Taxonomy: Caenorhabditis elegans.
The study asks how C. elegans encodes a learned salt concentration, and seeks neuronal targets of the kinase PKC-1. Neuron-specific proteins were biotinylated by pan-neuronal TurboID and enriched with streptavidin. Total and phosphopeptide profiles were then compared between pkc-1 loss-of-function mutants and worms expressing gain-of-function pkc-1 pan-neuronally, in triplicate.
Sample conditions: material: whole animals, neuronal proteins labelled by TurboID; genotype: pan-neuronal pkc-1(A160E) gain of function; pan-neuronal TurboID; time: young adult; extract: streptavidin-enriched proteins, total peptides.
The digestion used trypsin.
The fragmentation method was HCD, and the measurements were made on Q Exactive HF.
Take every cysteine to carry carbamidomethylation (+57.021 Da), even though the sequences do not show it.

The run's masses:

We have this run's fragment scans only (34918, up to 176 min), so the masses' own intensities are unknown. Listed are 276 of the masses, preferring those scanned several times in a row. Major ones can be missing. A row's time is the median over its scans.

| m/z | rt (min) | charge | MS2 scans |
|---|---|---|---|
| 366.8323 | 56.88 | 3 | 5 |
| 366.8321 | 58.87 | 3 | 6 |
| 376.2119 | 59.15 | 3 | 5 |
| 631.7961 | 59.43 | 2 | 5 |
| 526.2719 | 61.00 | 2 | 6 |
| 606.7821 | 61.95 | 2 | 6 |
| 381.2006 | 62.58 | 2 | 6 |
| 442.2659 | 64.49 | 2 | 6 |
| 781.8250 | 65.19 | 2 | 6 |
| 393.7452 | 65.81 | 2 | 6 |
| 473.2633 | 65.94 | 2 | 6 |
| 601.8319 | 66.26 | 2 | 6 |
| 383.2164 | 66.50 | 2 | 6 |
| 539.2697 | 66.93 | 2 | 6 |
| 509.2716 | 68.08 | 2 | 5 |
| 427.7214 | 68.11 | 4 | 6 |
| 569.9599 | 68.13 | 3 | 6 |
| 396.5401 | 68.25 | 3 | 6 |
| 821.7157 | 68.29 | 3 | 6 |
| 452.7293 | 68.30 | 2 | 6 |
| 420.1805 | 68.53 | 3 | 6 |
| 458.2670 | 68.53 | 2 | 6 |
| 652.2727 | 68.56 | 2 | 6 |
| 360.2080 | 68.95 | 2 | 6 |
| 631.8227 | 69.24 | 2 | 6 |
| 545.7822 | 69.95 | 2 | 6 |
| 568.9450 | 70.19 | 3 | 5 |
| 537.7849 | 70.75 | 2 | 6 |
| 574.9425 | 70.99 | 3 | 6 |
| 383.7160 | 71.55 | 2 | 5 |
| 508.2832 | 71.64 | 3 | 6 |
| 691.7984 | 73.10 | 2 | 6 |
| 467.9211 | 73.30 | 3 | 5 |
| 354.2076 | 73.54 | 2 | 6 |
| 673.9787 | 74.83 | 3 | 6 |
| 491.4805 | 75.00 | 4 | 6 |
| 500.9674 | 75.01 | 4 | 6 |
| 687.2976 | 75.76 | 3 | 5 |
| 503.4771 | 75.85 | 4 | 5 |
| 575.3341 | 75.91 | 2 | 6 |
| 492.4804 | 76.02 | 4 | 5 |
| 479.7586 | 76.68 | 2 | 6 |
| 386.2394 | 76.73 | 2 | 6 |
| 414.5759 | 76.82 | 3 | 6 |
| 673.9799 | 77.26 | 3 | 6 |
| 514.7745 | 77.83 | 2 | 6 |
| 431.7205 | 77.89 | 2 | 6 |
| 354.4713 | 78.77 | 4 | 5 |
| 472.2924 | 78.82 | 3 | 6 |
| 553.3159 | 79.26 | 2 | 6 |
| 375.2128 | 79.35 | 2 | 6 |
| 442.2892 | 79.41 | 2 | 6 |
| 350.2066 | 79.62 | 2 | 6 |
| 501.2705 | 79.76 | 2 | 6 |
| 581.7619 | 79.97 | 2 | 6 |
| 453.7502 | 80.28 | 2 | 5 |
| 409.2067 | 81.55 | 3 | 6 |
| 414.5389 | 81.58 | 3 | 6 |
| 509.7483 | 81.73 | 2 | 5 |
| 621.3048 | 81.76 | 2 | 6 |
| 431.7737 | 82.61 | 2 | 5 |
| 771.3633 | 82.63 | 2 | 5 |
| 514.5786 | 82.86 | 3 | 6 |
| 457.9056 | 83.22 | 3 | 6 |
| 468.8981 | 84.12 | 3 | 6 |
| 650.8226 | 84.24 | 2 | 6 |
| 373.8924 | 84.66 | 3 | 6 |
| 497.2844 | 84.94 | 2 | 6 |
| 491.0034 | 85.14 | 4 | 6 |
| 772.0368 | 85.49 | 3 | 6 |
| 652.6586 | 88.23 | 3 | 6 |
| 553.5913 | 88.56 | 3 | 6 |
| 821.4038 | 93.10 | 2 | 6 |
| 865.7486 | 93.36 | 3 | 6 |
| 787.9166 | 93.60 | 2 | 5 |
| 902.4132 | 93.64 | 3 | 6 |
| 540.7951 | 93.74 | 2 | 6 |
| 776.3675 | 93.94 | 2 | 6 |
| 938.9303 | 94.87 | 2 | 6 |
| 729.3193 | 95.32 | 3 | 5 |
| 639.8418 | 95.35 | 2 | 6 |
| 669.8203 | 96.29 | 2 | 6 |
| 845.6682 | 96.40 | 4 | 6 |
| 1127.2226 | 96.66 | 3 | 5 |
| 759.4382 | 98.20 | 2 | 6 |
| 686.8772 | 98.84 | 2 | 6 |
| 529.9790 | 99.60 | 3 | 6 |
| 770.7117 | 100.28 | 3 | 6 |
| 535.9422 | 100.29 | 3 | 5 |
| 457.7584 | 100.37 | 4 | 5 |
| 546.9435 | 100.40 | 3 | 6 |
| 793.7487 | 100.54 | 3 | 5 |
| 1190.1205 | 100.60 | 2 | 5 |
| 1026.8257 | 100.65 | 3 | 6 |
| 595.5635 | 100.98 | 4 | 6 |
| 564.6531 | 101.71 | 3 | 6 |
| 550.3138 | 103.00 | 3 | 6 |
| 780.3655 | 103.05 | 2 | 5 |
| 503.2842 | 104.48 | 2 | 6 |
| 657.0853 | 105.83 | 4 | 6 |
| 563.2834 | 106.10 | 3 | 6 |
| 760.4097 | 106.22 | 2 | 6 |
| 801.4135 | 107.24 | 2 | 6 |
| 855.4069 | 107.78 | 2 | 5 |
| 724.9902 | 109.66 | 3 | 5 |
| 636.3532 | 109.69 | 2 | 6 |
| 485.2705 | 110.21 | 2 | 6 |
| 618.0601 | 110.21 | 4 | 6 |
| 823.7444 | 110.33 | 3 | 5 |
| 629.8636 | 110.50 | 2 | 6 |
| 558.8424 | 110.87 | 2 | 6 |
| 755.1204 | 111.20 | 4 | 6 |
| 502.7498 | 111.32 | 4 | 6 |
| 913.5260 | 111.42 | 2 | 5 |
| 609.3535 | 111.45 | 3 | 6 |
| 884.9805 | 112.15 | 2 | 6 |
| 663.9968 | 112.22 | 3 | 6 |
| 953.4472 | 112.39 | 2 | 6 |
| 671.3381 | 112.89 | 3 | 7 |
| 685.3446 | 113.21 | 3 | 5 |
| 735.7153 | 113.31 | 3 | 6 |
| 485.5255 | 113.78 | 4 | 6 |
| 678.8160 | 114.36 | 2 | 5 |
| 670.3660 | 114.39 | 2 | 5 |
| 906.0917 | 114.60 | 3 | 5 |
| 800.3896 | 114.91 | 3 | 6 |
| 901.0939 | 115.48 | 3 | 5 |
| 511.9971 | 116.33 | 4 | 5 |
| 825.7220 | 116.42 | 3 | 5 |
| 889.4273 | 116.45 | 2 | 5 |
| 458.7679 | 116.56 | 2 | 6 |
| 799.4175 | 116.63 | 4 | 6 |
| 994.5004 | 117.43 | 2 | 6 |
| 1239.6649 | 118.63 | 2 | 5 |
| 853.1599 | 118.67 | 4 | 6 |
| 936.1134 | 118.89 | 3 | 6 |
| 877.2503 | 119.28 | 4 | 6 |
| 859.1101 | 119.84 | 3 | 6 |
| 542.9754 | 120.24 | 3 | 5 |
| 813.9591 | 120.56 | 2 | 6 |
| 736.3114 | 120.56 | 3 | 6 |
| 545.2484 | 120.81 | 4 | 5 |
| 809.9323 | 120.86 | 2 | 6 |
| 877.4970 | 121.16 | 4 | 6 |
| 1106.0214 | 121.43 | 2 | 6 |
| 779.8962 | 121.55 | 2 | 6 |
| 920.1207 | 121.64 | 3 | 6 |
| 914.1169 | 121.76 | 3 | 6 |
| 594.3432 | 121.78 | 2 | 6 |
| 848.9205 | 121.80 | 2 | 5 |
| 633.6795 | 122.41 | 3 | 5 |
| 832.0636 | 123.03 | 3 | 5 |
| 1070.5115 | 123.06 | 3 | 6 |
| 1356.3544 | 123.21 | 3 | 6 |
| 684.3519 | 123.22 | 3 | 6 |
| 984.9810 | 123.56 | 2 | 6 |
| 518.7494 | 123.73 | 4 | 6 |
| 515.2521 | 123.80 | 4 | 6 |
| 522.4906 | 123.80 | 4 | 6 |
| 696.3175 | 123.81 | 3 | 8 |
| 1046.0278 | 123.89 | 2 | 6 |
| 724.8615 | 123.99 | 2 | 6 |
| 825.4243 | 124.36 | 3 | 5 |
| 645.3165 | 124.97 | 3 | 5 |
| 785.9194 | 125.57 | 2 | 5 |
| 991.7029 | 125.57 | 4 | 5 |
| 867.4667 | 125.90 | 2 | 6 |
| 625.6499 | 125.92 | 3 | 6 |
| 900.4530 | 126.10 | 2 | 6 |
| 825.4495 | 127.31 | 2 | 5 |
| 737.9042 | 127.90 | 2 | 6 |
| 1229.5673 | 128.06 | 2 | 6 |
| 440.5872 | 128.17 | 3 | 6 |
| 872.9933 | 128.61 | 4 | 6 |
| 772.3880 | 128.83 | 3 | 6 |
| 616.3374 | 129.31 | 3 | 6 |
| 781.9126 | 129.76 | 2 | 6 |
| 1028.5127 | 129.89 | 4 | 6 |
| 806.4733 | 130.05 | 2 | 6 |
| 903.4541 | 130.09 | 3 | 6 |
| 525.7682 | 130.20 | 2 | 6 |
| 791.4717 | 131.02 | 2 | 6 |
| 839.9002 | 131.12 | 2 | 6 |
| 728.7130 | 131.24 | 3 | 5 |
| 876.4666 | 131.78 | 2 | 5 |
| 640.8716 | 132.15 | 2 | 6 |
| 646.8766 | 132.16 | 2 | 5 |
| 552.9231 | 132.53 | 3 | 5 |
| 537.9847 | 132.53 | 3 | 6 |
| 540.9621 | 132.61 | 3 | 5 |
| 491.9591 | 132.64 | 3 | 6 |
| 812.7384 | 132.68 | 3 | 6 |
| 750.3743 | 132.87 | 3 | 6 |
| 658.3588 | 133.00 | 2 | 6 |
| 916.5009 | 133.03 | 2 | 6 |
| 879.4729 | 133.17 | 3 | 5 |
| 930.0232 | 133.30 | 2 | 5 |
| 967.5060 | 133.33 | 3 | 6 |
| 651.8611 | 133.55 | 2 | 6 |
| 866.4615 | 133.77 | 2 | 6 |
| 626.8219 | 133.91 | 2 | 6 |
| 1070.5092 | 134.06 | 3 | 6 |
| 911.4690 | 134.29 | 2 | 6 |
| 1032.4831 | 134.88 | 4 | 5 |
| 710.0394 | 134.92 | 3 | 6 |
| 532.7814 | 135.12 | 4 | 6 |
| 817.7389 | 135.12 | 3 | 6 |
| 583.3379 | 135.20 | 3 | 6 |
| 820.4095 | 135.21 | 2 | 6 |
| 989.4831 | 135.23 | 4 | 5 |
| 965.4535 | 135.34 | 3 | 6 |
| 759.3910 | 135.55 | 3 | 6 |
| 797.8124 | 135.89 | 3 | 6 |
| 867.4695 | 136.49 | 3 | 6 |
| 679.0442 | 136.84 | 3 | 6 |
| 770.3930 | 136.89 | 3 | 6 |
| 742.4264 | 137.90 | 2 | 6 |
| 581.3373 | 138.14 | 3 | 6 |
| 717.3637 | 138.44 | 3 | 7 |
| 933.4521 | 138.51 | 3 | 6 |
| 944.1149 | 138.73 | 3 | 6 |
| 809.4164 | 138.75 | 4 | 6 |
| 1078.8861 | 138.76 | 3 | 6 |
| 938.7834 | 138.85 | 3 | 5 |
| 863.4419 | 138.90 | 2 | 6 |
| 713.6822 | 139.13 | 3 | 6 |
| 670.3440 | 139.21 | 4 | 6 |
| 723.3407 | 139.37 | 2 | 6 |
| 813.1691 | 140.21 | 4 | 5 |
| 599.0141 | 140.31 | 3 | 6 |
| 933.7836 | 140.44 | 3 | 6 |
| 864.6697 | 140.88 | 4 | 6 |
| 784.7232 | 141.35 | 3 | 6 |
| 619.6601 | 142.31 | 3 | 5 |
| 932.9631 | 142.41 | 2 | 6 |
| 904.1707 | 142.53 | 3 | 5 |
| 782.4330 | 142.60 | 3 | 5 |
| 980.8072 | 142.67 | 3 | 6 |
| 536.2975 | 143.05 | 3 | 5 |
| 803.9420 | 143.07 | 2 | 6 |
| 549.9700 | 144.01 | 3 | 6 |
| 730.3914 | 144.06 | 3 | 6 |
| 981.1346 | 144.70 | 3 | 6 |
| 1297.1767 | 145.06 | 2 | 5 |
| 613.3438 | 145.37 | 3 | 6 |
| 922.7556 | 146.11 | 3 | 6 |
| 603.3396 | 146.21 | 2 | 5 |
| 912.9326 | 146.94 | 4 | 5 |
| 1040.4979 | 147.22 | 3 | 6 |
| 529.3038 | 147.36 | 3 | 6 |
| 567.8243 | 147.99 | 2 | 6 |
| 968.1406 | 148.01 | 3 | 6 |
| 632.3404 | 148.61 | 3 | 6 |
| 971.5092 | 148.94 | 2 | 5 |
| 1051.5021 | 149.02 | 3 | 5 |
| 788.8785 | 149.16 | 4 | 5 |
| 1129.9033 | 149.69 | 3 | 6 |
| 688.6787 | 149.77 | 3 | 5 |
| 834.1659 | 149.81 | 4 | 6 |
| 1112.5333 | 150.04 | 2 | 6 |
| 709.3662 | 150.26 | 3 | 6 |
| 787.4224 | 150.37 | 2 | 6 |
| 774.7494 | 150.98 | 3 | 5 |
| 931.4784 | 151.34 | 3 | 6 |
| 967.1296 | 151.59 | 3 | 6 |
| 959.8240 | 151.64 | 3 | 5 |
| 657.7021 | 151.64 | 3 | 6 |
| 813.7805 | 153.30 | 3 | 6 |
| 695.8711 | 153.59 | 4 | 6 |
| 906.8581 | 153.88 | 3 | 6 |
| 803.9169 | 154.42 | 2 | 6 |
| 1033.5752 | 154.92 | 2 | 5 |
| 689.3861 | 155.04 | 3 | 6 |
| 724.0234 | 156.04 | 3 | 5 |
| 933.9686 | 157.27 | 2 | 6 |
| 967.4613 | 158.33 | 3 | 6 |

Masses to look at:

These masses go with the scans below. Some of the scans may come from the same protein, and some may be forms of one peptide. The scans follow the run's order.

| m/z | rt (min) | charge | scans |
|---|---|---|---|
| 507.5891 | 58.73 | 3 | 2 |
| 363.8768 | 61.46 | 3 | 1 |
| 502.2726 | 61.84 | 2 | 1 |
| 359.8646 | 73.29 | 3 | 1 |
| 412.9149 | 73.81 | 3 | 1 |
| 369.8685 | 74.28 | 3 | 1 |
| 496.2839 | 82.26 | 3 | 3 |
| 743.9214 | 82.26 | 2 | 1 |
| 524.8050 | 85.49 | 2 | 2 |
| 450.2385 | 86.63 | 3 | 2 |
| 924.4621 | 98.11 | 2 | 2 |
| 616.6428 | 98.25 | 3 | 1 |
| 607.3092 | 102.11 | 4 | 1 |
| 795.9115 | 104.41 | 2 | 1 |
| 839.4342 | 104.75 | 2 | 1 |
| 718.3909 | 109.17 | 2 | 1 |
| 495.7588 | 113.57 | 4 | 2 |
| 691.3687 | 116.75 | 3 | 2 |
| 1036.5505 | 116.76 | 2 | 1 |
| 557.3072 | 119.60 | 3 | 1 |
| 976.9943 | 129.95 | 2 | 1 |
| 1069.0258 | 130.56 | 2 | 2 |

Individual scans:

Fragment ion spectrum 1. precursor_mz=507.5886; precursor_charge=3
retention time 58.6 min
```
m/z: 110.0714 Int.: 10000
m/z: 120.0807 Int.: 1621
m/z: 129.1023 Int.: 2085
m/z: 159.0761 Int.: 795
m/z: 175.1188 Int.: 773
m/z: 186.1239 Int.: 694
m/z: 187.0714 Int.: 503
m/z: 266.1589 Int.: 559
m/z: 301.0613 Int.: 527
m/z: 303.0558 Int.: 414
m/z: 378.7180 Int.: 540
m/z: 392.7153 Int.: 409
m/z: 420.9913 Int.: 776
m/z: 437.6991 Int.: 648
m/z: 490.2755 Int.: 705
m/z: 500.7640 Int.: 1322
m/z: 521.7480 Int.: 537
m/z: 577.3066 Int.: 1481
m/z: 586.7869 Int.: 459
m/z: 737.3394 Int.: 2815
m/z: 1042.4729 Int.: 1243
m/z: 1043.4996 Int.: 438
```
Suggested sequence: HKNVPAHCSPAFR
Reliability: very strong
Protein: Small ribosomal subunit protein uS17 (rps-11, Q20206)
Marked peaks:
110.0714	immonium H
120.0807	immonium F
175.1188	y1+
266.1589	b2+
392.7153	b7++
437.6991	y7++
490.2755	y4+
521.7480	y9++
577.3066	y5+
737.3394	y6+
1042.4729	y9+

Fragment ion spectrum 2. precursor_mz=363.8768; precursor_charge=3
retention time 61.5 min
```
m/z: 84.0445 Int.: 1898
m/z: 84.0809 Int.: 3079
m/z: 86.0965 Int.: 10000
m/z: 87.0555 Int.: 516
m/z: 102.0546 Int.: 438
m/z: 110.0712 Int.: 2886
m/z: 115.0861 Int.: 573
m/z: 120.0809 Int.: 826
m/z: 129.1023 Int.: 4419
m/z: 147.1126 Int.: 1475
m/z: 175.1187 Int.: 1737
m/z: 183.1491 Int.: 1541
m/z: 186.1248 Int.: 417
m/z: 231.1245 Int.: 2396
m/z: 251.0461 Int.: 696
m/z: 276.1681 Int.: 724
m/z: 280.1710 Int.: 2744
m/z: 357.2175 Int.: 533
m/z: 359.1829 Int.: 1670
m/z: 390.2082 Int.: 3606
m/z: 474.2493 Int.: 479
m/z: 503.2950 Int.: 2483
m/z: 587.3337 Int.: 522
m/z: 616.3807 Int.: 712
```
Suggested sequence: (-17.03)-QKHPLINTR
Reliability: very strong
Protein: Probable delta-1-pyrroline-5-carboxylate synthase (alh-13, P54889)
Marked peaks:
84.0445	a1+
84.0809	immonium K-NH3
86.0965	immonium L/I
87.0555	immonium N
110.0712	immonium H
175.1187	y1+
276.1681	y2+
357.2175	y6++
359.1829	b3-H2O+
390.2082	y3+
474.2493	b4+
503.2950	y4+
587.3337	b5+
616.3807	y5+

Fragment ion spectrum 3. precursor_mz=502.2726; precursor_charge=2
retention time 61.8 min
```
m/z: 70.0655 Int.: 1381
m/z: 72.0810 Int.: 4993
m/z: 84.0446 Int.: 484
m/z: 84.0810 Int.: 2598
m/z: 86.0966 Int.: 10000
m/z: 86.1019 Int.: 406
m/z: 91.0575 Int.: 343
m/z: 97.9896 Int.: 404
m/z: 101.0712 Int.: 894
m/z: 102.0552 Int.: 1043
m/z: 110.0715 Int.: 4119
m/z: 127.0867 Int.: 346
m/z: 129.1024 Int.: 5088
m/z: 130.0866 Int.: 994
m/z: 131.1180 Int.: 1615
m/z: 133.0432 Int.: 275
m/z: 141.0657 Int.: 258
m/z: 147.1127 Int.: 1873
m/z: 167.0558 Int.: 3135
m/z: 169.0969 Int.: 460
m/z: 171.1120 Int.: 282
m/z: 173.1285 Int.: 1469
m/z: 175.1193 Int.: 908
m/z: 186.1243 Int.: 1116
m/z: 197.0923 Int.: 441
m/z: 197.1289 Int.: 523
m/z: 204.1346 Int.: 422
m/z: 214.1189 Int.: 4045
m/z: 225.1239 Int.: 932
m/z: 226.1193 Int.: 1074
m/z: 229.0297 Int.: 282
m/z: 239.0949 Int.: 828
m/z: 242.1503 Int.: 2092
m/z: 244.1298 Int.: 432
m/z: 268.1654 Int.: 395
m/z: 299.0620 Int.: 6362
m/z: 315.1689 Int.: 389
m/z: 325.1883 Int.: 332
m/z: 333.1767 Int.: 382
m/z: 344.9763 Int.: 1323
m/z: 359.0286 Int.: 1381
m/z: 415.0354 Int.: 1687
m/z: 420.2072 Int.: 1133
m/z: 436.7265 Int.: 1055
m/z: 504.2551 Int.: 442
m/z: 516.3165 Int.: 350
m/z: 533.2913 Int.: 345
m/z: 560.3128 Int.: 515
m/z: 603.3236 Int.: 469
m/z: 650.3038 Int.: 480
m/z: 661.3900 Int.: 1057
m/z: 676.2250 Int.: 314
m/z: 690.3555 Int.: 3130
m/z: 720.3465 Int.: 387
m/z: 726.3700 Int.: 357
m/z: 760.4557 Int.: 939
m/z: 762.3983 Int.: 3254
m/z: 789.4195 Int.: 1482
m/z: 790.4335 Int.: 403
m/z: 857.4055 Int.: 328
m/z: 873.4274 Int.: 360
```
Suggested sequence: IQAGTISEGK
Reliability: very strong
Protein: PDZ domain-containing protein (smz-2, O02063)
Marked peaks:
84.0446	immonium E-H2O
84.0810	immonium K-NH3
86.0966	immonium L/I
101.0712	immonium Q
102.0552	immonium E
129.1024	y1-H2O+
130.0866	y1-NH3+
147.1127	y1+
186.1243	y2-H2O+
204.1346	y2+
225.1239	b2-NH3+
242.1503	b2+
315.1689	y3-H2O+
333.1767	y3+
420.2072	y4+
436.7265	y9-H2O++
533.2913	y5+
762.3983	y8+
873.4274	y9-NH3+
Further peaks fit a co-eluting peptide: VNVSVNSGAR [z=2] - y1+ 175.1193, b2+ 214.1189, y5+ 504.2551, y6+ 603.3236, y7+ 690.3555, y8+ 789.4195

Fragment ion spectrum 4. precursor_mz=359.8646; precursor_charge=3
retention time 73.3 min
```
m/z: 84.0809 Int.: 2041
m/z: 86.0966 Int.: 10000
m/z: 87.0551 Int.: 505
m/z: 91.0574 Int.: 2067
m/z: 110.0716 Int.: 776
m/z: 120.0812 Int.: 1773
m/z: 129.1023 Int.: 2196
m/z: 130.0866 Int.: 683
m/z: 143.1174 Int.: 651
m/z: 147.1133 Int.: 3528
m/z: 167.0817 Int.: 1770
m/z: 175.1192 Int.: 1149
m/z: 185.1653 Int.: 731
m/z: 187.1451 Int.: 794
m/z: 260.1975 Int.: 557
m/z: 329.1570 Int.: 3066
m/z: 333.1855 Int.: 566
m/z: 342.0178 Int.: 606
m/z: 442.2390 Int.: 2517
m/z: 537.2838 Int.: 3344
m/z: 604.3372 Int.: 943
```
Suggested sequence: RGDIVGFTGR
Reliability: very strong
Protein: Lysine--tRNA ligase (kars-1, Q22099)
Marked peaks:
86.0966	immonium L/I
120.0812	immonium F
175.1192	y1+
329.1570	b3+
333.1855	y3+
442.2390	b4+
537.2838	y5+

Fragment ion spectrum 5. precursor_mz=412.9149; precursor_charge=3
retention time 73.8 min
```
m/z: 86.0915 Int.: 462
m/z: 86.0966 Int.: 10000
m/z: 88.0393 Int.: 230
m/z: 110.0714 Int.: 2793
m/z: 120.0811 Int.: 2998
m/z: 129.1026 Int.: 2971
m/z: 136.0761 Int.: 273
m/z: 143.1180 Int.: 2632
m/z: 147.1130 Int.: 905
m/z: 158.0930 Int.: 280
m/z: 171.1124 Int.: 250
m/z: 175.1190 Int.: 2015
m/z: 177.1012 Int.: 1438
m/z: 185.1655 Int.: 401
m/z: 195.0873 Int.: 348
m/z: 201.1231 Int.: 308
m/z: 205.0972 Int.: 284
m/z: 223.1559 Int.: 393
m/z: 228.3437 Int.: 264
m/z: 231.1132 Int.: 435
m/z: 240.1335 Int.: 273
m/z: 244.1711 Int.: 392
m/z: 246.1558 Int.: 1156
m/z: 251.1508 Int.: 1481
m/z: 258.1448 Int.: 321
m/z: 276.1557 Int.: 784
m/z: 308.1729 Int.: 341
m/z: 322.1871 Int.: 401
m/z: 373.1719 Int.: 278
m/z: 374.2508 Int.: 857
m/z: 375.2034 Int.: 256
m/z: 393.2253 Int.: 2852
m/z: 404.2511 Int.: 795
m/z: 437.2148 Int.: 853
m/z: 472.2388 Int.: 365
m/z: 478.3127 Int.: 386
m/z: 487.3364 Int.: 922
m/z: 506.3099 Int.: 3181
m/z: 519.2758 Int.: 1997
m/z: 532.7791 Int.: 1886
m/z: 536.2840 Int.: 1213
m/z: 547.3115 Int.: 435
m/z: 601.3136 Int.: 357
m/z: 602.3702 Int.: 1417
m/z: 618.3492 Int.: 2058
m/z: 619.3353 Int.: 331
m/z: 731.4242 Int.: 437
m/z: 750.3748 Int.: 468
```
Suggested sequence: HLAALLVDKEK
Reliability: very strong
Protein: Probable delta-1-pyrroline-5-carboxylate synthase (alh-13, P54889)
Marked peaks:
86.0966	immonium L/I
88.0393	immonium D
110.0714	immonium H
129.1026	y1-H2O+
147.1130	y1+
223.1559	a2+
251.1508	b2+
258.1448	y2-H2O+
276.1557	y2+
322.1871	b3+
373.1719	int(DKE)
393.2253	b4+
404.2511	y3+
472.2388	int(VDKE)
478.3127	a5+
506.3099	b5+
519.2758	y4+
618.3492	y5+
731.4242	y6+

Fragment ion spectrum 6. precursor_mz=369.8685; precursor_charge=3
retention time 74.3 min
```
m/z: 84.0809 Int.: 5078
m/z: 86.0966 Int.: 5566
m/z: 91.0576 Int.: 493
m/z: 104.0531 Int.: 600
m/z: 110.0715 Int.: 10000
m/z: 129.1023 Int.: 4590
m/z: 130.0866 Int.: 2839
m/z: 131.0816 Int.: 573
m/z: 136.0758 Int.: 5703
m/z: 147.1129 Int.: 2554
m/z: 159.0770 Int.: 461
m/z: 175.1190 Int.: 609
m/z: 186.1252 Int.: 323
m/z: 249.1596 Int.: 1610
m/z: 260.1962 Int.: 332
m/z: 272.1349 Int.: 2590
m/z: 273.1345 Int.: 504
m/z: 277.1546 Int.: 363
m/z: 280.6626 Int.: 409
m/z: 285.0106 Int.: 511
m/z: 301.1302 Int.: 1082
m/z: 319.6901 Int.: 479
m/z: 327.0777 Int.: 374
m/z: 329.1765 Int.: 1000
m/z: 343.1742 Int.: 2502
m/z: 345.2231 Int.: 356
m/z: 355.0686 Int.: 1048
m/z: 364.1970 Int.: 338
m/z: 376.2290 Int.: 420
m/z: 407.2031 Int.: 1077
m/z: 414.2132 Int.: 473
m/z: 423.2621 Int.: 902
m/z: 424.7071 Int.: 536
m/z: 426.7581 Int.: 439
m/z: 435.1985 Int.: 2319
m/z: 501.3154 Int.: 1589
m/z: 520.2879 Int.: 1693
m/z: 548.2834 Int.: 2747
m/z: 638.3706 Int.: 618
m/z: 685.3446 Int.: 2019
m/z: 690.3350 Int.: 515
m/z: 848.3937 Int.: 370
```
Suggested sequence: RDYLHYIK
Reliability: very strong
Protein: Small ribosomal subunit protein uS17 (rps-11, Q20206)
Marked peaks:
84.0809	immonium K-NH3
86.0966	immonium L/I
110.0715	immonium H
129.1023	y1-H2O+
130.0866	y1-NH3+
136.0758	immonium Y
147.1129	y1+
249.1596	int(YL-CO)
260.1962	y2+
272.1349	b2+
273.1345	int(HY-CO)
277.1546	int(YL)
280.6626	y4++
301.1302	int(HY)
343.1742	b5++
364.1970	prec-NH3+++
407.2031	a3+
414.2132	int(YLH)
423.2621	y3+
424.7071	b6++
435.1985	b3+
520.2879	a4+
548.2834	b4+
685.3446	b5+

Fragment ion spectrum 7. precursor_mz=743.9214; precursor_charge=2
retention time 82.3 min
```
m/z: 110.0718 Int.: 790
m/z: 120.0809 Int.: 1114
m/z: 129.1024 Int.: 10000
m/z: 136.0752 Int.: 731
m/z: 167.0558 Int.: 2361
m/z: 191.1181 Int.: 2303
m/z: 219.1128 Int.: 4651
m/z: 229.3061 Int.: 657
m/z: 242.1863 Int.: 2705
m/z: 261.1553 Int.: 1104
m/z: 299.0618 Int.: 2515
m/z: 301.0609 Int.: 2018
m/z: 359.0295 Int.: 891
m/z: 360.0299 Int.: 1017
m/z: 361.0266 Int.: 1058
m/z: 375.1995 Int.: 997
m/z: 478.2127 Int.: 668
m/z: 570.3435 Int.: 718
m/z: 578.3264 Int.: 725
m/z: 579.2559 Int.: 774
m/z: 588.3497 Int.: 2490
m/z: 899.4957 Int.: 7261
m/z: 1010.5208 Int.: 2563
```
Suggested sequence: AFLKQPTVNLNNK
Reliability: strong
Protein: Small ribosomal subunit protein uS17 (rps-11, Q20206)
Marked peaks:
120.0809	immonium F
129.1024	y1-H2O+
191.1181	a2+
219.1128	b2+
242.1863	int(LK)
261.1553	y2+
375.1995	y3+
570.3435	b5-H2O+
578.3264	y10++
588.3497	b5+
899.4957	y8+
1010.5208	y9-NH3+

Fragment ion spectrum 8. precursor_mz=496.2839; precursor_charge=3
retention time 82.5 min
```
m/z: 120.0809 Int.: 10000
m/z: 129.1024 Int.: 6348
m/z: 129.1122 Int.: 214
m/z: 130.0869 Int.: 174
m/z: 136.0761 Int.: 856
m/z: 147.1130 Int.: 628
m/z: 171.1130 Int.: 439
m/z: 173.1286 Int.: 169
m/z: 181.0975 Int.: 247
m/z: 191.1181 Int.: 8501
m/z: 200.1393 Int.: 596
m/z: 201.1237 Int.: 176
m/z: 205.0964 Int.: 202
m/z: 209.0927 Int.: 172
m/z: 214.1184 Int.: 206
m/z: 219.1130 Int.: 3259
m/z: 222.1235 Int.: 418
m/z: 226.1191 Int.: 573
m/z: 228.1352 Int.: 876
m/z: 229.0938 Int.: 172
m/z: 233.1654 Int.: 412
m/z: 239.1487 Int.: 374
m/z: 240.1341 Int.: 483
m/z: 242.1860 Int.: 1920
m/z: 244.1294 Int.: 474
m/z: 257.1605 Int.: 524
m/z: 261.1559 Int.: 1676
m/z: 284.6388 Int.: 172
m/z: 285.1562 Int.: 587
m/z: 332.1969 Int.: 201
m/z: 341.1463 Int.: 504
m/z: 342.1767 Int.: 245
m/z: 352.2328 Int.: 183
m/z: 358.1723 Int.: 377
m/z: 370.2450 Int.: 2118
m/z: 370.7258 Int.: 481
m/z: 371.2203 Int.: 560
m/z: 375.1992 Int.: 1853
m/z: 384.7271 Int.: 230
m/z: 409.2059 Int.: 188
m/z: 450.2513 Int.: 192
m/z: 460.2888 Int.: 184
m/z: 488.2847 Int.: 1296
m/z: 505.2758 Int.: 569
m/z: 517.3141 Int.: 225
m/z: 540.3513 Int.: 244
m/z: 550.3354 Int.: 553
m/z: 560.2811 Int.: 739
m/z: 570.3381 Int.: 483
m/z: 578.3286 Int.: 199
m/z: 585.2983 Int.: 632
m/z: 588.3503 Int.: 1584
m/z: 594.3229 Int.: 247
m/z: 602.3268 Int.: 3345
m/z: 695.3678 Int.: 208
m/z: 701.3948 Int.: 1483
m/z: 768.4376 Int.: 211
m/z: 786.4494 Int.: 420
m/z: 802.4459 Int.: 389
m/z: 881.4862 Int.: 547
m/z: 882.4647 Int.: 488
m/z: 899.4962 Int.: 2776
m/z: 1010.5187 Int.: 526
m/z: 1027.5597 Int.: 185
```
Same neutral mass as scan 7, in a different charge state and at about the same time. Recurring here: that scan's b2+, b5+, y2+, y3+, y8+ and y10++.
Suggested sequence: AFLKQPTVNLNNK
Reliability: very strong
Protein: Small ribosomal subunit protein uS17 (rps-11, Q20206)
Marked peaks:
120.0809	immonium F
129.1024	y1-H2O+
130.0869	y1-NH3+
147.1130	y1+
173.1286	int(TV-CO)
191.1181	a2+
200.1393	int(NL-CO)
201.1237	int(TV)
214.1184	int(VN)
219.1130	b2+
226.1191	int(QP)
228.1352	int(NL)
229.0938	int(NN)
242.1860	int(LK)
244.1294	y2-NH3+
257.1605	int(KQ)
261.1559	y2+
332.1969	b3+
342.1767	int(NLN)
358.1723	y3-NH3+
370.2450	int(LKQ)
375.1992	y3+
384.7271	b7-H2O++
450.2513	y8++
460.2888	b4+
488.2847	y4+
505.2758	y9-H2O++
517.3141	int(FLKQ)
570.3381	b5-H2O+
578.3286	y10++
585.2983	y5-NH3+
588.3503	b5+
602.3268	y5+
701.3948	y6+
768.4376	b7-H2O+
786.4494	b7+
802.4459	y7+
881.4862	y8-H2O+
882.4647	y8-NH3+
899.4962	y8+
1010.5187	y9-NH3+
1027.5597	y9+

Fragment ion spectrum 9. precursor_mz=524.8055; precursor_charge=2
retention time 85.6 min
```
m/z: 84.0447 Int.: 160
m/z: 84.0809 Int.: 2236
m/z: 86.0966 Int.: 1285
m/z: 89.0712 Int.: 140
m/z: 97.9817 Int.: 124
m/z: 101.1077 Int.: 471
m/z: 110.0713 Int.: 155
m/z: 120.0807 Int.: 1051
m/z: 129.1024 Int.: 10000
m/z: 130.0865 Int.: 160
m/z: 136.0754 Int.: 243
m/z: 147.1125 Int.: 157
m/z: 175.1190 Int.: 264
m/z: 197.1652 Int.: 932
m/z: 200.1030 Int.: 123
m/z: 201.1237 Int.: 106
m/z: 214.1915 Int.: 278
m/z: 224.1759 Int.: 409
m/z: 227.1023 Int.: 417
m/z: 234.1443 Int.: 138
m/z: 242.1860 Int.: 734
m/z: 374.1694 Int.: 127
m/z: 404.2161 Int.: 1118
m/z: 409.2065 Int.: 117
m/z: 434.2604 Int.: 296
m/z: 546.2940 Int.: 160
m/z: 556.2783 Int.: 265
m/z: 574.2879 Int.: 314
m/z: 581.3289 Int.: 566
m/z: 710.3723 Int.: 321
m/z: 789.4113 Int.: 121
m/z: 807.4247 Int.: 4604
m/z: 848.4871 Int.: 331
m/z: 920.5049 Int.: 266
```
Suggested sequence: KIPEFSLSK
Reliability: very strong
Protein: 3-hydroxyisobutyryl-CoA hydrolase, mitochondrial (hach-1, Q19278)
Marked peaks:
84.0447	immonium E-H2O
84.0809	immonium K-NH3
86.0966	immonium L/I
101.1077	a1+
120.0807	immonium F
129.1024	y1-H2O+
130.0865	y1-NH3+
147.1125	y1+
201.1237	int(SL)
214.1915	a2+
224.1759	b2-H2O+
227.1023	int(PE)
234.1443	y2+
242.1860	b2+
374.1694	int(PEF)
404.2161	y7++
434.2604	y4+
574.2879	int(PEFSL)
581.3289	y5+
710.3723	y6+
789.4113	y7-H2O+
807.4247	y7+
920.5049	y8+

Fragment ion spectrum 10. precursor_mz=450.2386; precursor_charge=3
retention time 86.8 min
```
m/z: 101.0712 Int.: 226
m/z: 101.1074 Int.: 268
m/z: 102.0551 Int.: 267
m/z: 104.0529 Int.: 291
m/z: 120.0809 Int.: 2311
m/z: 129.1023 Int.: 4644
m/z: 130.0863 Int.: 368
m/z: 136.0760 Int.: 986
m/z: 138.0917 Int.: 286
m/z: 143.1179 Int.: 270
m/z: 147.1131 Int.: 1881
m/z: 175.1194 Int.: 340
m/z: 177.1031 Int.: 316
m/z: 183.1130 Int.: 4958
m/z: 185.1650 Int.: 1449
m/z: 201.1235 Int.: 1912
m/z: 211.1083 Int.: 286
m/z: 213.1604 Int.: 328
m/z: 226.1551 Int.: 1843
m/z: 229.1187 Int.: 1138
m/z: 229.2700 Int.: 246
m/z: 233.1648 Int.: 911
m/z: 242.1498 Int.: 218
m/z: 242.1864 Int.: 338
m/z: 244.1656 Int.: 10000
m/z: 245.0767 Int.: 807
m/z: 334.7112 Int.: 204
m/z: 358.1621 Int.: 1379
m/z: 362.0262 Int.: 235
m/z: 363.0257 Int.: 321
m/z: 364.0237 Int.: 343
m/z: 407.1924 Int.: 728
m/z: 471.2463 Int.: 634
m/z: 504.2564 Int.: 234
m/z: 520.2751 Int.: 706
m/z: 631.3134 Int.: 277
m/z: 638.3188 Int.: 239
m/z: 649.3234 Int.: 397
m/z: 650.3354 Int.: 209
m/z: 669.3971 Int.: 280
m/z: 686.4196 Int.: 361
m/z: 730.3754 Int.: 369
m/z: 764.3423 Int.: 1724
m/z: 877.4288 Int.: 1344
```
Suggested sequence: EVLDELKYDPK
Reliability: strong
Protein: Enoyl-CoA hydratase, mitochondrial (ech-5, O45106)
Marked peaks:
101.1074	immonium K
102.0551	a1+
129.1023	y1-H2O+
130.0863	y1-NH3+
136.0760	immonium Y
147.1131	y1+
201.1235	a2+
211.1083	b2-H2O+
226.1551	y2-H2O+
229.1187	b2+
244.1656	y2+
358.1621	int(LDE)
407.1924	int(KYD)
471.2463	int(LDEL)
504.2564	y8++
520.2751	int(LKYD)

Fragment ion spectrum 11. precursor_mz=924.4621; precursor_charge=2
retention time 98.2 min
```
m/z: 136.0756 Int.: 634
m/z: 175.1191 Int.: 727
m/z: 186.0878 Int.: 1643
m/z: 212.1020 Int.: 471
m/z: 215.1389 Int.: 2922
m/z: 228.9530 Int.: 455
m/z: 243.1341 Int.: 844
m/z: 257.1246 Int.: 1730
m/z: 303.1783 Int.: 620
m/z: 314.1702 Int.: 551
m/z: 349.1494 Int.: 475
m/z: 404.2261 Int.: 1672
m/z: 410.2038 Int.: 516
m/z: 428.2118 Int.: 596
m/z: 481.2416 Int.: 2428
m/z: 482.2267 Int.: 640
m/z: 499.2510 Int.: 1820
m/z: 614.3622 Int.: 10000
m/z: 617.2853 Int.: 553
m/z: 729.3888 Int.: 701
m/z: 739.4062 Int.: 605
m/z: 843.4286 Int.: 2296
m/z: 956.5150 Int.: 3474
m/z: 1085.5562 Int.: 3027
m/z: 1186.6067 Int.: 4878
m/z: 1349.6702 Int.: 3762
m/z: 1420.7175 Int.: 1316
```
Suggested sequence: EIANAYTELNDPITQR
Reliability: very strong
Protein: Lysine--tRNA ligase (kars-1, Q22099)
Marked peaks:
136.0756	immonium Y
175.1191	y1+
186.0878	int(AN)
215.1389	a2+
243.1341	b2+
257.1246	int(ANA)
303.1783	y2+
314.1702	b3+
349.1494	int(NAY)
404.2261	y3+
410.2038	b4-H2O+
428.2118	b4+
481.2416	b5-H2O+
482.2267	b5-NH3+
499.2510	b5+
614.3622	y5+
729.3888	y6+
843.4286	y7+
956.5150	y8+
1085.5562	y9+
1186.6067	y10+
1349.6702	y11+
1420.7175	y12+

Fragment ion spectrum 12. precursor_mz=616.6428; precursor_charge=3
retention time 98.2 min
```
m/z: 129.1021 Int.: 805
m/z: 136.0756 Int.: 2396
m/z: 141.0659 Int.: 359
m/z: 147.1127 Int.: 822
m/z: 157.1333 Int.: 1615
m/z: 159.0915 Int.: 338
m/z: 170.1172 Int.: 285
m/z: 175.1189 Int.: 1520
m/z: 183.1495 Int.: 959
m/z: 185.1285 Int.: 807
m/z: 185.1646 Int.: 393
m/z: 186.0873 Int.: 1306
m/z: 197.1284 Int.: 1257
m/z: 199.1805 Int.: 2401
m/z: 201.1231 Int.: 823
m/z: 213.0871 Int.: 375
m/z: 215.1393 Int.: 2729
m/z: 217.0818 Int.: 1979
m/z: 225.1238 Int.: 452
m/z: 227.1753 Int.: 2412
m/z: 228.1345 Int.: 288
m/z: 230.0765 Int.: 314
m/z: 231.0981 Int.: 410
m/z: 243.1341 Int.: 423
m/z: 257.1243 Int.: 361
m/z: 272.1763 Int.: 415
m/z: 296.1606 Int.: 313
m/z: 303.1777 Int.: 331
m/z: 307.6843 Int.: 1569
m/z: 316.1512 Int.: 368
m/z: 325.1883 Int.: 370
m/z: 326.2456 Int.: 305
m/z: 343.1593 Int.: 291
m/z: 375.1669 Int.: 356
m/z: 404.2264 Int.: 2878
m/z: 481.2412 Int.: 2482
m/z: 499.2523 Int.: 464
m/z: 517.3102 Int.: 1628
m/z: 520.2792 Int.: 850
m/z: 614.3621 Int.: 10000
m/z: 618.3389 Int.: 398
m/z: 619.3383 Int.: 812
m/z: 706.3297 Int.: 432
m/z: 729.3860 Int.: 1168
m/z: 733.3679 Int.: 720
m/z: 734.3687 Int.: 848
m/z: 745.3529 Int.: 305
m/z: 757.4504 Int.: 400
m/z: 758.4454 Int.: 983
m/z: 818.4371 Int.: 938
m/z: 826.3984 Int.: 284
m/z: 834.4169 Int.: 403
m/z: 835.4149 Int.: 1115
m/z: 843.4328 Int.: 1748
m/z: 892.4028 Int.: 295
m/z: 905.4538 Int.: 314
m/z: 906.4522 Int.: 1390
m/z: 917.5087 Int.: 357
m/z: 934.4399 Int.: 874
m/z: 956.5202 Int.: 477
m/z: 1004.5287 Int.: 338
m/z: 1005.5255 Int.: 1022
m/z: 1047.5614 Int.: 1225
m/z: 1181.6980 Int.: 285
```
The same neutral mass as scan 11, at another charge and at about the same time. Shared peaks include scan 11's b5+, y1+, y2+, y3+, y5+, y6+, y7+ and y8+.
Suggested sequence: EIANAYTELNDPITQR
Reliability: very strong
Protein: Lysine--tRNA ligase (kars-1, Q22099)
Marked peaks:
136.0756	immonium Y
157.1333	int(IA-CO)
175.1189	y1+
185.1285	int(IA)
186.0873	int(AN)
213.0871	int(DP)
215.1393	a2+
225.1238	b2-H2O+
228.1345	int(LN)
230.0765	int(ND)
231.0981	int(TE)
243.1341	b2+
257.1243	int(ANA)
296.1606	b3-H2O+
303.1777	y2+
307.6843	y5++
343.1593	int(LND)
404.2264	y3+
481.2412	b5-H2O+
499.2523	b5+
517.3102	y4+
614.3621	y5+
729.3860	y6+
745.3529	b7-H2O+
826.3984	y7-NH3+
843.4328	y7+
892.4028	b8+
956.5202	y8+

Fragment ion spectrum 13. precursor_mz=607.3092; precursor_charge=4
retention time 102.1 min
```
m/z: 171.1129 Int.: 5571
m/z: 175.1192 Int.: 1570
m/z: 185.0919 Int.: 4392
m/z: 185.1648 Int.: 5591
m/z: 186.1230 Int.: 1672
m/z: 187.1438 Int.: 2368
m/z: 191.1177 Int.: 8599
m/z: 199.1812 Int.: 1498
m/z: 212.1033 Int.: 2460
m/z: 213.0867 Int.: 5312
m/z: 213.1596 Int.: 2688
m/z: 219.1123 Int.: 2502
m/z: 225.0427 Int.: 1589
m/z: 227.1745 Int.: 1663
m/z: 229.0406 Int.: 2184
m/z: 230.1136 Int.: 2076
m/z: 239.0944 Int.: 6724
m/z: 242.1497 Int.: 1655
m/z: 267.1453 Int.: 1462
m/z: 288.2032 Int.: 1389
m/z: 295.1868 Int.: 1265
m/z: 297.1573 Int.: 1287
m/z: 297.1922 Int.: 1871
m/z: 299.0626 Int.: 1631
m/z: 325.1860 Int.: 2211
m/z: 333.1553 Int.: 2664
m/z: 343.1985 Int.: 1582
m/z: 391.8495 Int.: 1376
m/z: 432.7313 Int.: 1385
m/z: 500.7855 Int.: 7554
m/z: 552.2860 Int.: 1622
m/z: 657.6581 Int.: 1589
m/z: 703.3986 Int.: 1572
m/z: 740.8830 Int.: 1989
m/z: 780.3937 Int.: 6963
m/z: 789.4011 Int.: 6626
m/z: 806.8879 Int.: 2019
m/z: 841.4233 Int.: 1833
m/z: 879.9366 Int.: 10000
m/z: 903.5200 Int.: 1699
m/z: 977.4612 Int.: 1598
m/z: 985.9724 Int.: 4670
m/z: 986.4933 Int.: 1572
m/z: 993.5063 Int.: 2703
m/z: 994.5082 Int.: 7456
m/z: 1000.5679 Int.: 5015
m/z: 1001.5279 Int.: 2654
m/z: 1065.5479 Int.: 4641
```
Suggested sequence: LGATLPDPSTLHTEEAREVFDK
Reliability: strong
Protein: Lysine--tRNA ligase (kars-1, Q22099)
Marked peaks:
171.1129	b2+
212.1033	int(GAT-H2O)
230.1136	int(GAT)
242.1497	b3+
325.1860	b4-H2O+
343.1985	b4+
432.7313	y7++
657.6581	y17+++
879.9366	y15++
977.4612	y17-NH3++
985.9724	y17++
993.5063	y8+

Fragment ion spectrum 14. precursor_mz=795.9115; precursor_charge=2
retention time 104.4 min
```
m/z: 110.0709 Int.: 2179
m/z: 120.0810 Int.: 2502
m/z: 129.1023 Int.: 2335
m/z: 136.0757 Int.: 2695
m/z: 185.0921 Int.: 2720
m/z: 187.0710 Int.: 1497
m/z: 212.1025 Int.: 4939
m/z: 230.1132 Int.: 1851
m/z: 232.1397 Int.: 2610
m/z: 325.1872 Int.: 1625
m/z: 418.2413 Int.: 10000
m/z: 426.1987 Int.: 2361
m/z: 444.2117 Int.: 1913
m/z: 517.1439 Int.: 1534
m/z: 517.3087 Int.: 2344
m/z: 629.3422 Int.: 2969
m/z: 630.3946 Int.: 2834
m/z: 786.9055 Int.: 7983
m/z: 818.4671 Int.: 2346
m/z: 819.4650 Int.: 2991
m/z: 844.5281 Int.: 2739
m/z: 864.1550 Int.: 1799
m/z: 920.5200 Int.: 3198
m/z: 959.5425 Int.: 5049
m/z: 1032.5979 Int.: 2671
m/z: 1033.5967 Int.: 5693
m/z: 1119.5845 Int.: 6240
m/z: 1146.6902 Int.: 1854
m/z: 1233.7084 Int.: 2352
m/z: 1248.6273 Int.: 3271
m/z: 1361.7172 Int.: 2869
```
Suggested sequence: QTLECDTLLVSVGR
Reliability: very strong
Protein: Dihydrolipoyl dehydrogenase, mitochondrial (dld-1, O17953)
Marked peaks:
212.1025	b2-H2O+
230.1132	b2+
232.1397	y2+
325.1872	b3-H2O+
418.2413	y4+
517.3087	y5+
630.3946	y6+
786.9055	prec-H2O++
844.5281	y8+
959.5425	y9+
1119.5845	y10+
1248.6273	y11+
1361.7172	y12+

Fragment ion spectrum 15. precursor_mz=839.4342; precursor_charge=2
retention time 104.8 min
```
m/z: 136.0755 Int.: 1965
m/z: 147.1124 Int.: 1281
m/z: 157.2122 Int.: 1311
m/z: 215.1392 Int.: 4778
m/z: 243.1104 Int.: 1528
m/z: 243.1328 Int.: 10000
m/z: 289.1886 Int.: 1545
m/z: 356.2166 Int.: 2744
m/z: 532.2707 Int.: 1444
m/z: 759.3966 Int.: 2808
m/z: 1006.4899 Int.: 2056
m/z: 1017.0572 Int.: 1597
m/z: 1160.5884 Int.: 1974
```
Suggested sequence: ELIYTAEVLNGADAAK
Reliability: strong
Protein: Enoyl-CoA hydratase, mitochondrial (ech-5, O45106)
Marked peaks:
136.0755	immonium Y
147.1124	y1+
215.1392	a2+
243.1328	b2+
289.1886	y3+
356.2166	b3+
532.2707	y6+
759.3966	y8+

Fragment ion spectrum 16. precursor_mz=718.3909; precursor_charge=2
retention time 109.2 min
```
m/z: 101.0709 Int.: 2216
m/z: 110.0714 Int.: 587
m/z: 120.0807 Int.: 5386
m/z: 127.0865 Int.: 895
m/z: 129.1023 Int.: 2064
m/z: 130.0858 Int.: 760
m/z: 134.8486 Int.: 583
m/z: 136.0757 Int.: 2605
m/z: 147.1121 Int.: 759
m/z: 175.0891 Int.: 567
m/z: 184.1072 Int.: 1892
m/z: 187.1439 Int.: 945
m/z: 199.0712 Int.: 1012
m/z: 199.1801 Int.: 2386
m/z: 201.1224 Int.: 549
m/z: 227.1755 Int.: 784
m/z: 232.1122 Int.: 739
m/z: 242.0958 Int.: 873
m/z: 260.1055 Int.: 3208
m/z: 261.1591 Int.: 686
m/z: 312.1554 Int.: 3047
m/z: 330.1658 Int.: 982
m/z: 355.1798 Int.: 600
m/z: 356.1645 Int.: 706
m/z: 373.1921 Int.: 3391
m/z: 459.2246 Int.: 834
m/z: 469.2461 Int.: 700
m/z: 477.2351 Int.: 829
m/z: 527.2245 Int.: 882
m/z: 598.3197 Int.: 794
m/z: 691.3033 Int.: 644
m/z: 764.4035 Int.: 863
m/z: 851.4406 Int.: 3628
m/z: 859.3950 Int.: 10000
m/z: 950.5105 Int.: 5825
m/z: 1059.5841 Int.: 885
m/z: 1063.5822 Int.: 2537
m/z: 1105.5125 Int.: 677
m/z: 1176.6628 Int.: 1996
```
Suggested sequence: QMLIVSSGAVAFGR
Reliability: strong
Protein: Probable delta-1-pyrroline-5-carboxylate synthase (alh-13, P54889)
Marked peaks:
101.0709	a1+
120.0807	immonium F
199.1801	int(LI-CO)
227.1755	int(LI)
232.1122	a2+
242.0958	b2-H2O+
260.1055	b2+
355.1798	b3-H2O+
356.1645	b3-NH3+
373.1921	b3+
469.2461	b4-NH3+
764.4035	y8+
851.4406	y9+
950.5105	y10+
1063.5822	y11+
1176.6628	y12+

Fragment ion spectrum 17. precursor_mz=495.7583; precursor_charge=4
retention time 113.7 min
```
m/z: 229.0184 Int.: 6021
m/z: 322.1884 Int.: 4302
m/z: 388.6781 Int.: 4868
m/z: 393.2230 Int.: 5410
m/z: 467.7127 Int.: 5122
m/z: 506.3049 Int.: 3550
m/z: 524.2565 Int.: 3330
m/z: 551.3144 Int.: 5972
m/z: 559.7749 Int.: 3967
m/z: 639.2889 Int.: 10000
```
Suggested sequence: ALHALVQEALGTHGFEMR
Reliability: strong
Protein: Probable delta-1-pyrroline-5-carboxylate synthase (alh-13, P54889)
Marked peaks:
322.1884	b3+
388.6781	y6++
393.2230	b4+
467.7127	y8++
506.3049	b5+
524.2565	y9++
559.7749	y10++
639.2889	y5+

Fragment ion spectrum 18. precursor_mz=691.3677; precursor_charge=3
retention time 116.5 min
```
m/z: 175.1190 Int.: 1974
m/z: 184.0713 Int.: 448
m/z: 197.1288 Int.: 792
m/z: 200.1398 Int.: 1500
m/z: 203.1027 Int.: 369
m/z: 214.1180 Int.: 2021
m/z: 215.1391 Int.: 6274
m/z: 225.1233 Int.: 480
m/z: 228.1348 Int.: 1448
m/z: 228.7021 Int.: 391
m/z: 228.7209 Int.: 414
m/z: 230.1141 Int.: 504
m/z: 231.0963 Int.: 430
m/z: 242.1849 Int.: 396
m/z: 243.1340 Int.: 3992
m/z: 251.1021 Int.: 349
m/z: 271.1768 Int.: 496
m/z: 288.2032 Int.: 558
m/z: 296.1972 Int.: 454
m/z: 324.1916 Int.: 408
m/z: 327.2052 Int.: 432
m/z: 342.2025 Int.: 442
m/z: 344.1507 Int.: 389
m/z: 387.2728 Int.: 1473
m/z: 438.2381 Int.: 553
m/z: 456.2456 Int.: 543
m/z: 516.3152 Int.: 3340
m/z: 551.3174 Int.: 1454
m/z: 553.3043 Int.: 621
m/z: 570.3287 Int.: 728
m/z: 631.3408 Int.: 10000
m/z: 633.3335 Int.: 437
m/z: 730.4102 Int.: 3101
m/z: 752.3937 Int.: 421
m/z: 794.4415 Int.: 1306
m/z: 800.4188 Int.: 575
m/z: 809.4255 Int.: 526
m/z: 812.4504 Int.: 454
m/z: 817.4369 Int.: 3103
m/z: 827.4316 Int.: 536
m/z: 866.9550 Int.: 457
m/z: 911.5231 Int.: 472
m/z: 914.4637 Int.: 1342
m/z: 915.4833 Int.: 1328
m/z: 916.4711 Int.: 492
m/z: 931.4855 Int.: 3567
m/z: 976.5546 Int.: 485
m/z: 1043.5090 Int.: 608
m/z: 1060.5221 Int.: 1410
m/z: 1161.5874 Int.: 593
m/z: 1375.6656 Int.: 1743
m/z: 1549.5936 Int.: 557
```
Suggested sequence: ELVNIKDVTENSVDEVIR
Reliability: very strong
Protein: 3-hydroxyisobutyryl-CoA hydrolase, mitochondrial (hach-1, Q19278)
Marked peaks:
175.1190	y1+
200.1398	int(NI-CO)
203.1027	int(TE-CO)
214.1180	int(VN)
215.1391	a2+
225.1233	b2-H2O+
228.1348	int(NI)
231.0963	int(TE)
242.1849	int(IK)
243.1340	b2+
271.1768	y2-NH3+
288.2032	y2+
324.1916	b3-H2O+
327.2052	int(LVN)
342.2025	b3+
387.2728	y3+
438.2381	b4-H2O+
456.2456	b4+
516.3152	y4+
551.3174	b5-H2O+
631.3408	y5+
730.4102	y6+
752.3937	y13++
794.4415	b7-H2O+
800.4188	y7-NH3+
812.4504	b7+
817.4369	y7+
911.5231	b8+
914.4637	y8-NH3+
915.4833	y16++
931.4855	y8+
1043.5090	y9-NH3+
1060.5221	y9+
1375.6656	y12+

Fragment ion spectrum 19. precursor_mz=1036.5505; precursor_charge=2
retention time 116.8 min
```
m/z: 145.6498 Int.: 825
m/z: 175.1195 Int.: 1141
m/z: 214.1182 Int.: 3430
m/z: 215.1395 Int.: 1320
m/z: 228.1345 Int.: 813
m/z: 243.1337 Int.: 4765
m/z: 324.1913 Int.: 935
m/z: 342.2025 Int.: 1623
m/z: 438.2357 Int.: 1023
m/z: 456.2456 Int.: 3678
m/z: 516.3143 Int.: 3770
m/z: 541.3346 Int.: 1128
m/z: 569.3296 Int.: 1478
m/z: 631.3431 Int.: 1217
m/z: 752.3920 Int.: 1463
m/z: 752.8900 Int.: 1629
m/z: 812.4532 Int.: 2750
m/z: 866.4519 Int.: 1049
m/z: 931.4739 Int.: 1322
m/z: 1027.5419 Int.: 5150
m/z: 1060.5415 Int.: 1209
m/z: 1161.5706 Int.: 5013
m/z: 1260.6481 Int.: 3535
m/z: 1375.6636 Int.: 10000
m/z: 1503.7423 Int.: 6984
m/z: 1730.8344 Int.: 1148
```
The same neutral mass as scan 18, at another charge and at about the same time. The peaks in common include scan 18's b7+, y1+, y4+, y5+, y8+, y9+, y12+ and y13++.
Suggested sequence: ELVNIKDVTENSVDEVIR
Reliability: very strong
Protein: 3-hydroxyisobutyryl-CoA hydrolase, mitochondrial (hach-1, Q19278)
Marked peaks:
175.1195	y1+
214.1182	int(VN)
215.1395	a2+
228.1345	int(NI)
243.1337	b2+
324.1913	b3-H2O+
342.2025	b3+
438.2357	b4-H2O+
456.2456	b4+
516.3143	y4+
541.3346	a5+
569.3296	b5+
631.3431	y5+
752.3920	y13++
752.8900	y13++ M+1
812.4532	b7+
931.4739	y8+
1027.5419	prec-H2O++
1060.5415	y9+
1161.5706	y10+
1260.6481	y11+
1375.6636	y12+
1503.7423	y13+

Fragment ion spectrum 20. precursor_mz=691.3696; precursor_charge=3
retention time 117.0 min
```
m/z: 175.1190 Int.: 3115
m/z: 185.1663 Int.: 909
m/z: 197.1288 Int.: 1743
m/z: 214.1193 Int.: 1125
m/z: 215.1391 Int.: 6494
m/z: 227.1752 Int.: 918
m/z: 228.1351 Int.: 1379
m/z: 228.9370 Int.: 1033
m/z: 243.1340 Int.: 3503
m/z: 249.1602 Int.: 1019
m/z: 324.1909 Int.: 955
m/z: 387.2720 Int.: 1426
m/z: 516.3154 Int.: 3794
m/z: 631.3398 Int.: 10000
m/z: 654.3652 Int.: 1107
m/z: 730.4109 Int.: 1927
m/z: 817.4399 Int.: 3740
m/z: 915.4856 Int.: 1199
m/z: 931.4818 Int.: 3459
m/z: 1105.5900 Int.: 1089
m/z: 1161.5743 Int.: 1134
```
The same neutral mass as scan 19, at another charge and at about the same time. The peaks in common include scan 19's b2+, y1+, y4+, y5+, y8+ and y10+.
Suggested sequence: ELVNIKDVTENSVDEVIR
Reliability: very strong
Protein: 3-hydroxyisobutyryl-CoA hydrolase, mitochondrial (hach-1, Q19278)
Marked peaks:
175.1190	y1+
214.1193	int(VN)
215.1391	a2+
228.1351	int(NI)
243.1340	b2+
324.1909	b3-H2O+
387.2720	y3+
516.3154	y4+
631.3398	y5+
730.4109	y6+
817.4399	y7+
915.4856	y16++
931.4818	y8+
1161.5743	y10+

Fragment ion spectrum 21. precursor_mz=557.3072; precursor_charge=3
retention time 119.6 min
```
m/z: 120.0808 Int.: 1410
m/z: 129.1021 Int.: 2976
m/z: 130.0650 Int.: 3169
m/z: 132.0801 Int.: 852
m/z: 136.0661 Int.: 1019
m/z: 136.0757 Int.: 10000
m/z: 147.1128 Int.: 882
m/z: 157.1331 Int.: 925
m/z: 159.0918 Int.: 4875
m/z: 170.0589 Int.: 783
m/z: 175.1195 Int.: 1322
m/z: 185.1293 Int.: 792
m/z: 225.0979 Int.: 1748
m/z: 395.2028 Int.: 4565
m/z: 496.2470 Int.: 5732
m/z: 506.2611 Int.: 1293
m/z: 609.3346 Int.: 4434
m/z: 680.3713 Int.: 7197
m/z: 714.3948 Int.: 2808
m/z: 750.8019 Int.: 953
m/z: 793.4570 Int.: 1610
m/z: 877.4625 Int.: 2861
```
Suggested sequence: LKGNLGMYLALTGYR
Reliability: very strong
Protein: 3-hydroxyisobutyryl-CoA hydrolase, mitochondrial (hach-1, Q19278)
Marked peaks:
136.0757	immonium Y
157.1331	int(LA-CO)
175.1195	y1+
185.1293	int(LA)
395.2028	y3+
496.2470	y4+
609.3346	y5+
680.3713	y6+
714.3948	b7+
793.4570	y7+
877.4625	b8+

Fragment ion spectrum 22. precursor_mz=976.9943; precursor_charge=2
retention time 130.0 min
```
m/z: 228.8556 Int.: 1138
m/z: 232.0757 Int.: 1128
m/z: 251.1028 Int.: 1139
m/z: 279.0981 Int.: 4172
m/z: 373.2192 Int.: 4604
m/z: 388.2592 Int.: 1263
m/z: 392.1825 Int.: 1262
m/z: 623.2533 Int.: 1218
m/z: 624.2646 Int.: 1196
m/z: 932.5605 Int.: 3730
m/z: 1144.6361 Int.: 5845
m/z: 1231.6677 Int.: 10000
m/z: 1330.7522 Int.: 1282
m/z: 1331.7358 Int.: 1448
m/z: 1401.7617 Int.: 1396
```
Suggested sequence: DYLCAVSPDGLIYLPTR
Reliability: very strong
Protein: rRNA biogenesis protein RRP5 (let-716, Q18038)
Marked peaks:
232.0757	int(CA)
251.1028	a2+
279.0981	b2+
373.2192	y3+
392.1825	b3+
623.2533	b5+
932.5605	y8+
1144.6361	y10+
1231.6677	y11+
1330.7522	y12+
1401.7617	y13+

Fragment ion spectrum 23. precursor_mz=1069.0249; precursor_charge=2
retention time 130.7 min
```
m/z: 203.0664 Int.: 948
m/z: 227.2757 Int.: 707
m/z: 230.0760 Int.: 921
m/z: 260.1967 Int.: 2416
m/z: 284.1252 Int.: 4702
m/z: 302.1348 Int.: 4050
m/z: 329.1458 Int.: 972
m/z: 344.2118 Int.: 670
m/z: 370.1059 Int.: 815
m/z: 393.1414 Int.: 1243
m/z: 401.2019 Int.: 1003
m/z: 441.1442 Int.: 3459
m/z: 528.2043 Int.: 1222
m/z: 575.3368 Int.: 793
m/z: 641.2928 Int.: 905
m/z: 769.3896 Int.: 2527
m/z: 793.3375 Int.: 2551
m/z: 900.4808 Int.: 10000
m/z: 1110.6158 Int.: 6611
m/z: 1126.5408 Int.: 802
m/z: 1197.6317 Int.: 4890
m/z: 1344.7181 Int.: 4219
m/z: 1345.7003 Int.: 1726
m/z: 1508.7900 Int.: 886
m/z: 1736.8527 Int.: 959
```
Suggested sequence: DSVVDNYFSPLPNNSDLKL
Reliability: very strong
Protein: 3-hydroxyisobutyryl-CoA hydrolase, mitochondrial (hach-1, Q19278)
Marked peaks:
203.0664	b2+
230.0760	int(DN)
260.1967	y2+
284.1252	b3-H2O+
302.1348	b3+
329.1458	int(VDN)
393.1414	int(DNY)
401.2019	b4+
528.2043	int(PNNSD)
575.3368	y5+
641.2928	int(PNNSDL)
793.3375	b7+
900.4808	y8+
1110.6158	y10+
1344.7181	y12+
1736.8527	y15+

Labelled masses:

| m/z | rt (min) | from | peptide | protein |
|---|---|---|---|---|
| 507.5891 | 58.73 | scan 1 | HKNVPAHCSPAFR | rps-11 |
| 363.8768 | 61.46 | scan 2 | (-17.03)-QKHPLINTR | alh-13 |
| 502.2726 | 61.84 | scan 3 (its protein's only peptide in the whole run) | IQAGTISEGK | smz-2 (rests on one peptide) |
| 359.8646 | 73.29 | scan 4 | RGDIVGFTGR | kars-1 |
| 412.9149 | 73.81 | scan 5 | HLAALLVDKEK | alh-13 |
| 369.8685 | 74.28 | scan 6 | RDYLHYIK | rps-11 |
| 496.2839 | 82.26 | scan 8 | AFLKQPTVNLNNK | rps-11 |
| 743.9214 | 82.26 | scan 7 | AFLKQPTVNLNNK | rps-11 |
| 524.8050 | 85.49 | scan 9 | KIPEFSLSK | hach-1 |
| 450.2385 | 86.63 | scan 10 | EVLDELKYDPK | ech-5 |
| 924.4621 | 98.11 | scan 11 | EIANAYTELNDPITQR | kars-1 |
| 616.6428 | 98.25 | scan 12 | EIANAYTELNDPITQR | kars-1 |
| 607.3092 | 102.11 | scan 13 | LGATLPDPSTLHTEEAREVFDK | kars-1 |
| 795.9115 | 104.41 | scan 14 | QTLECDTLLVSVGR | dld-1 |
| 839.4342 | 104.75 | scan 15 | ELIYTAEVLNGADAAK | ech-5 |
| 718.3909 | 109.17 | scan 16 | QMLIVSSGAVAFGR | alh-13 |
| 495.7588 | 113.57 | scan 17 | ALHALVQEALGTHGFEMR | alh-13 |
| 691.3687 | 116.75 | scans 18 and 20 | ELVNIKDVTENSVDEVIR | hach-1 |
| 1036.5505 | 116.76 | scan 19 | ELVNIKDVTENSVDEVIR | hach-1 |
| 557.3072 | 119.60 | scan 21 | LKGNLGMYLALTGYR | hach-1 |
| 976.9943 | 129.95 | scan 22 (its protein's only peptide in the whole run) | DYLCAVSPDGLIYLPTR | let-716 (rests on one peptide) |
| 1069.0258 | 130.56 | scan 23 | DSVVDNYFSPLPNNSDLKL | hach-1 |

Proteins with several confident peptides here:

- Scans 1, 6, 7 and 8: 3 peptides of Small ribosomal subunit protein uS17 (rps-11, Q20206). These scans cover residues 8-20, 87-94 and 103-115 of its 155 residues.
- Scans 2, 5, 16 and 17: 4 peptides of Probable delta-1-pyrroline-5-carboxylate synthase (alh-13, P54889). These scans cover residues 67-75, 122-135, 384-394 and 509-526 of its 802 residues.
- Scans 4, 11, 12 and 13: 3 peptides of Lysine--tRNA ligase (kars-1, Q22099). These scans cover residues 157-166, 384-405 and 474-489 of its 572 residues.
- Scans 9, 18, 19, 20, 21 and 23: 4 peptides of 3-hydroxyisobutyryl-CoA hydrolase, mitochondrial (hach-1, Q19278). These scans cover residues 190-204, 231-248, 254-262 and 368-386 of its 386 residues.
- Scans 10 and 15: 2 peptides of Enoyl-CoA hydratase, mitochondrial (ech-5, O45106). These scans cover residues 66-76 and 188-203 of its 287 residues.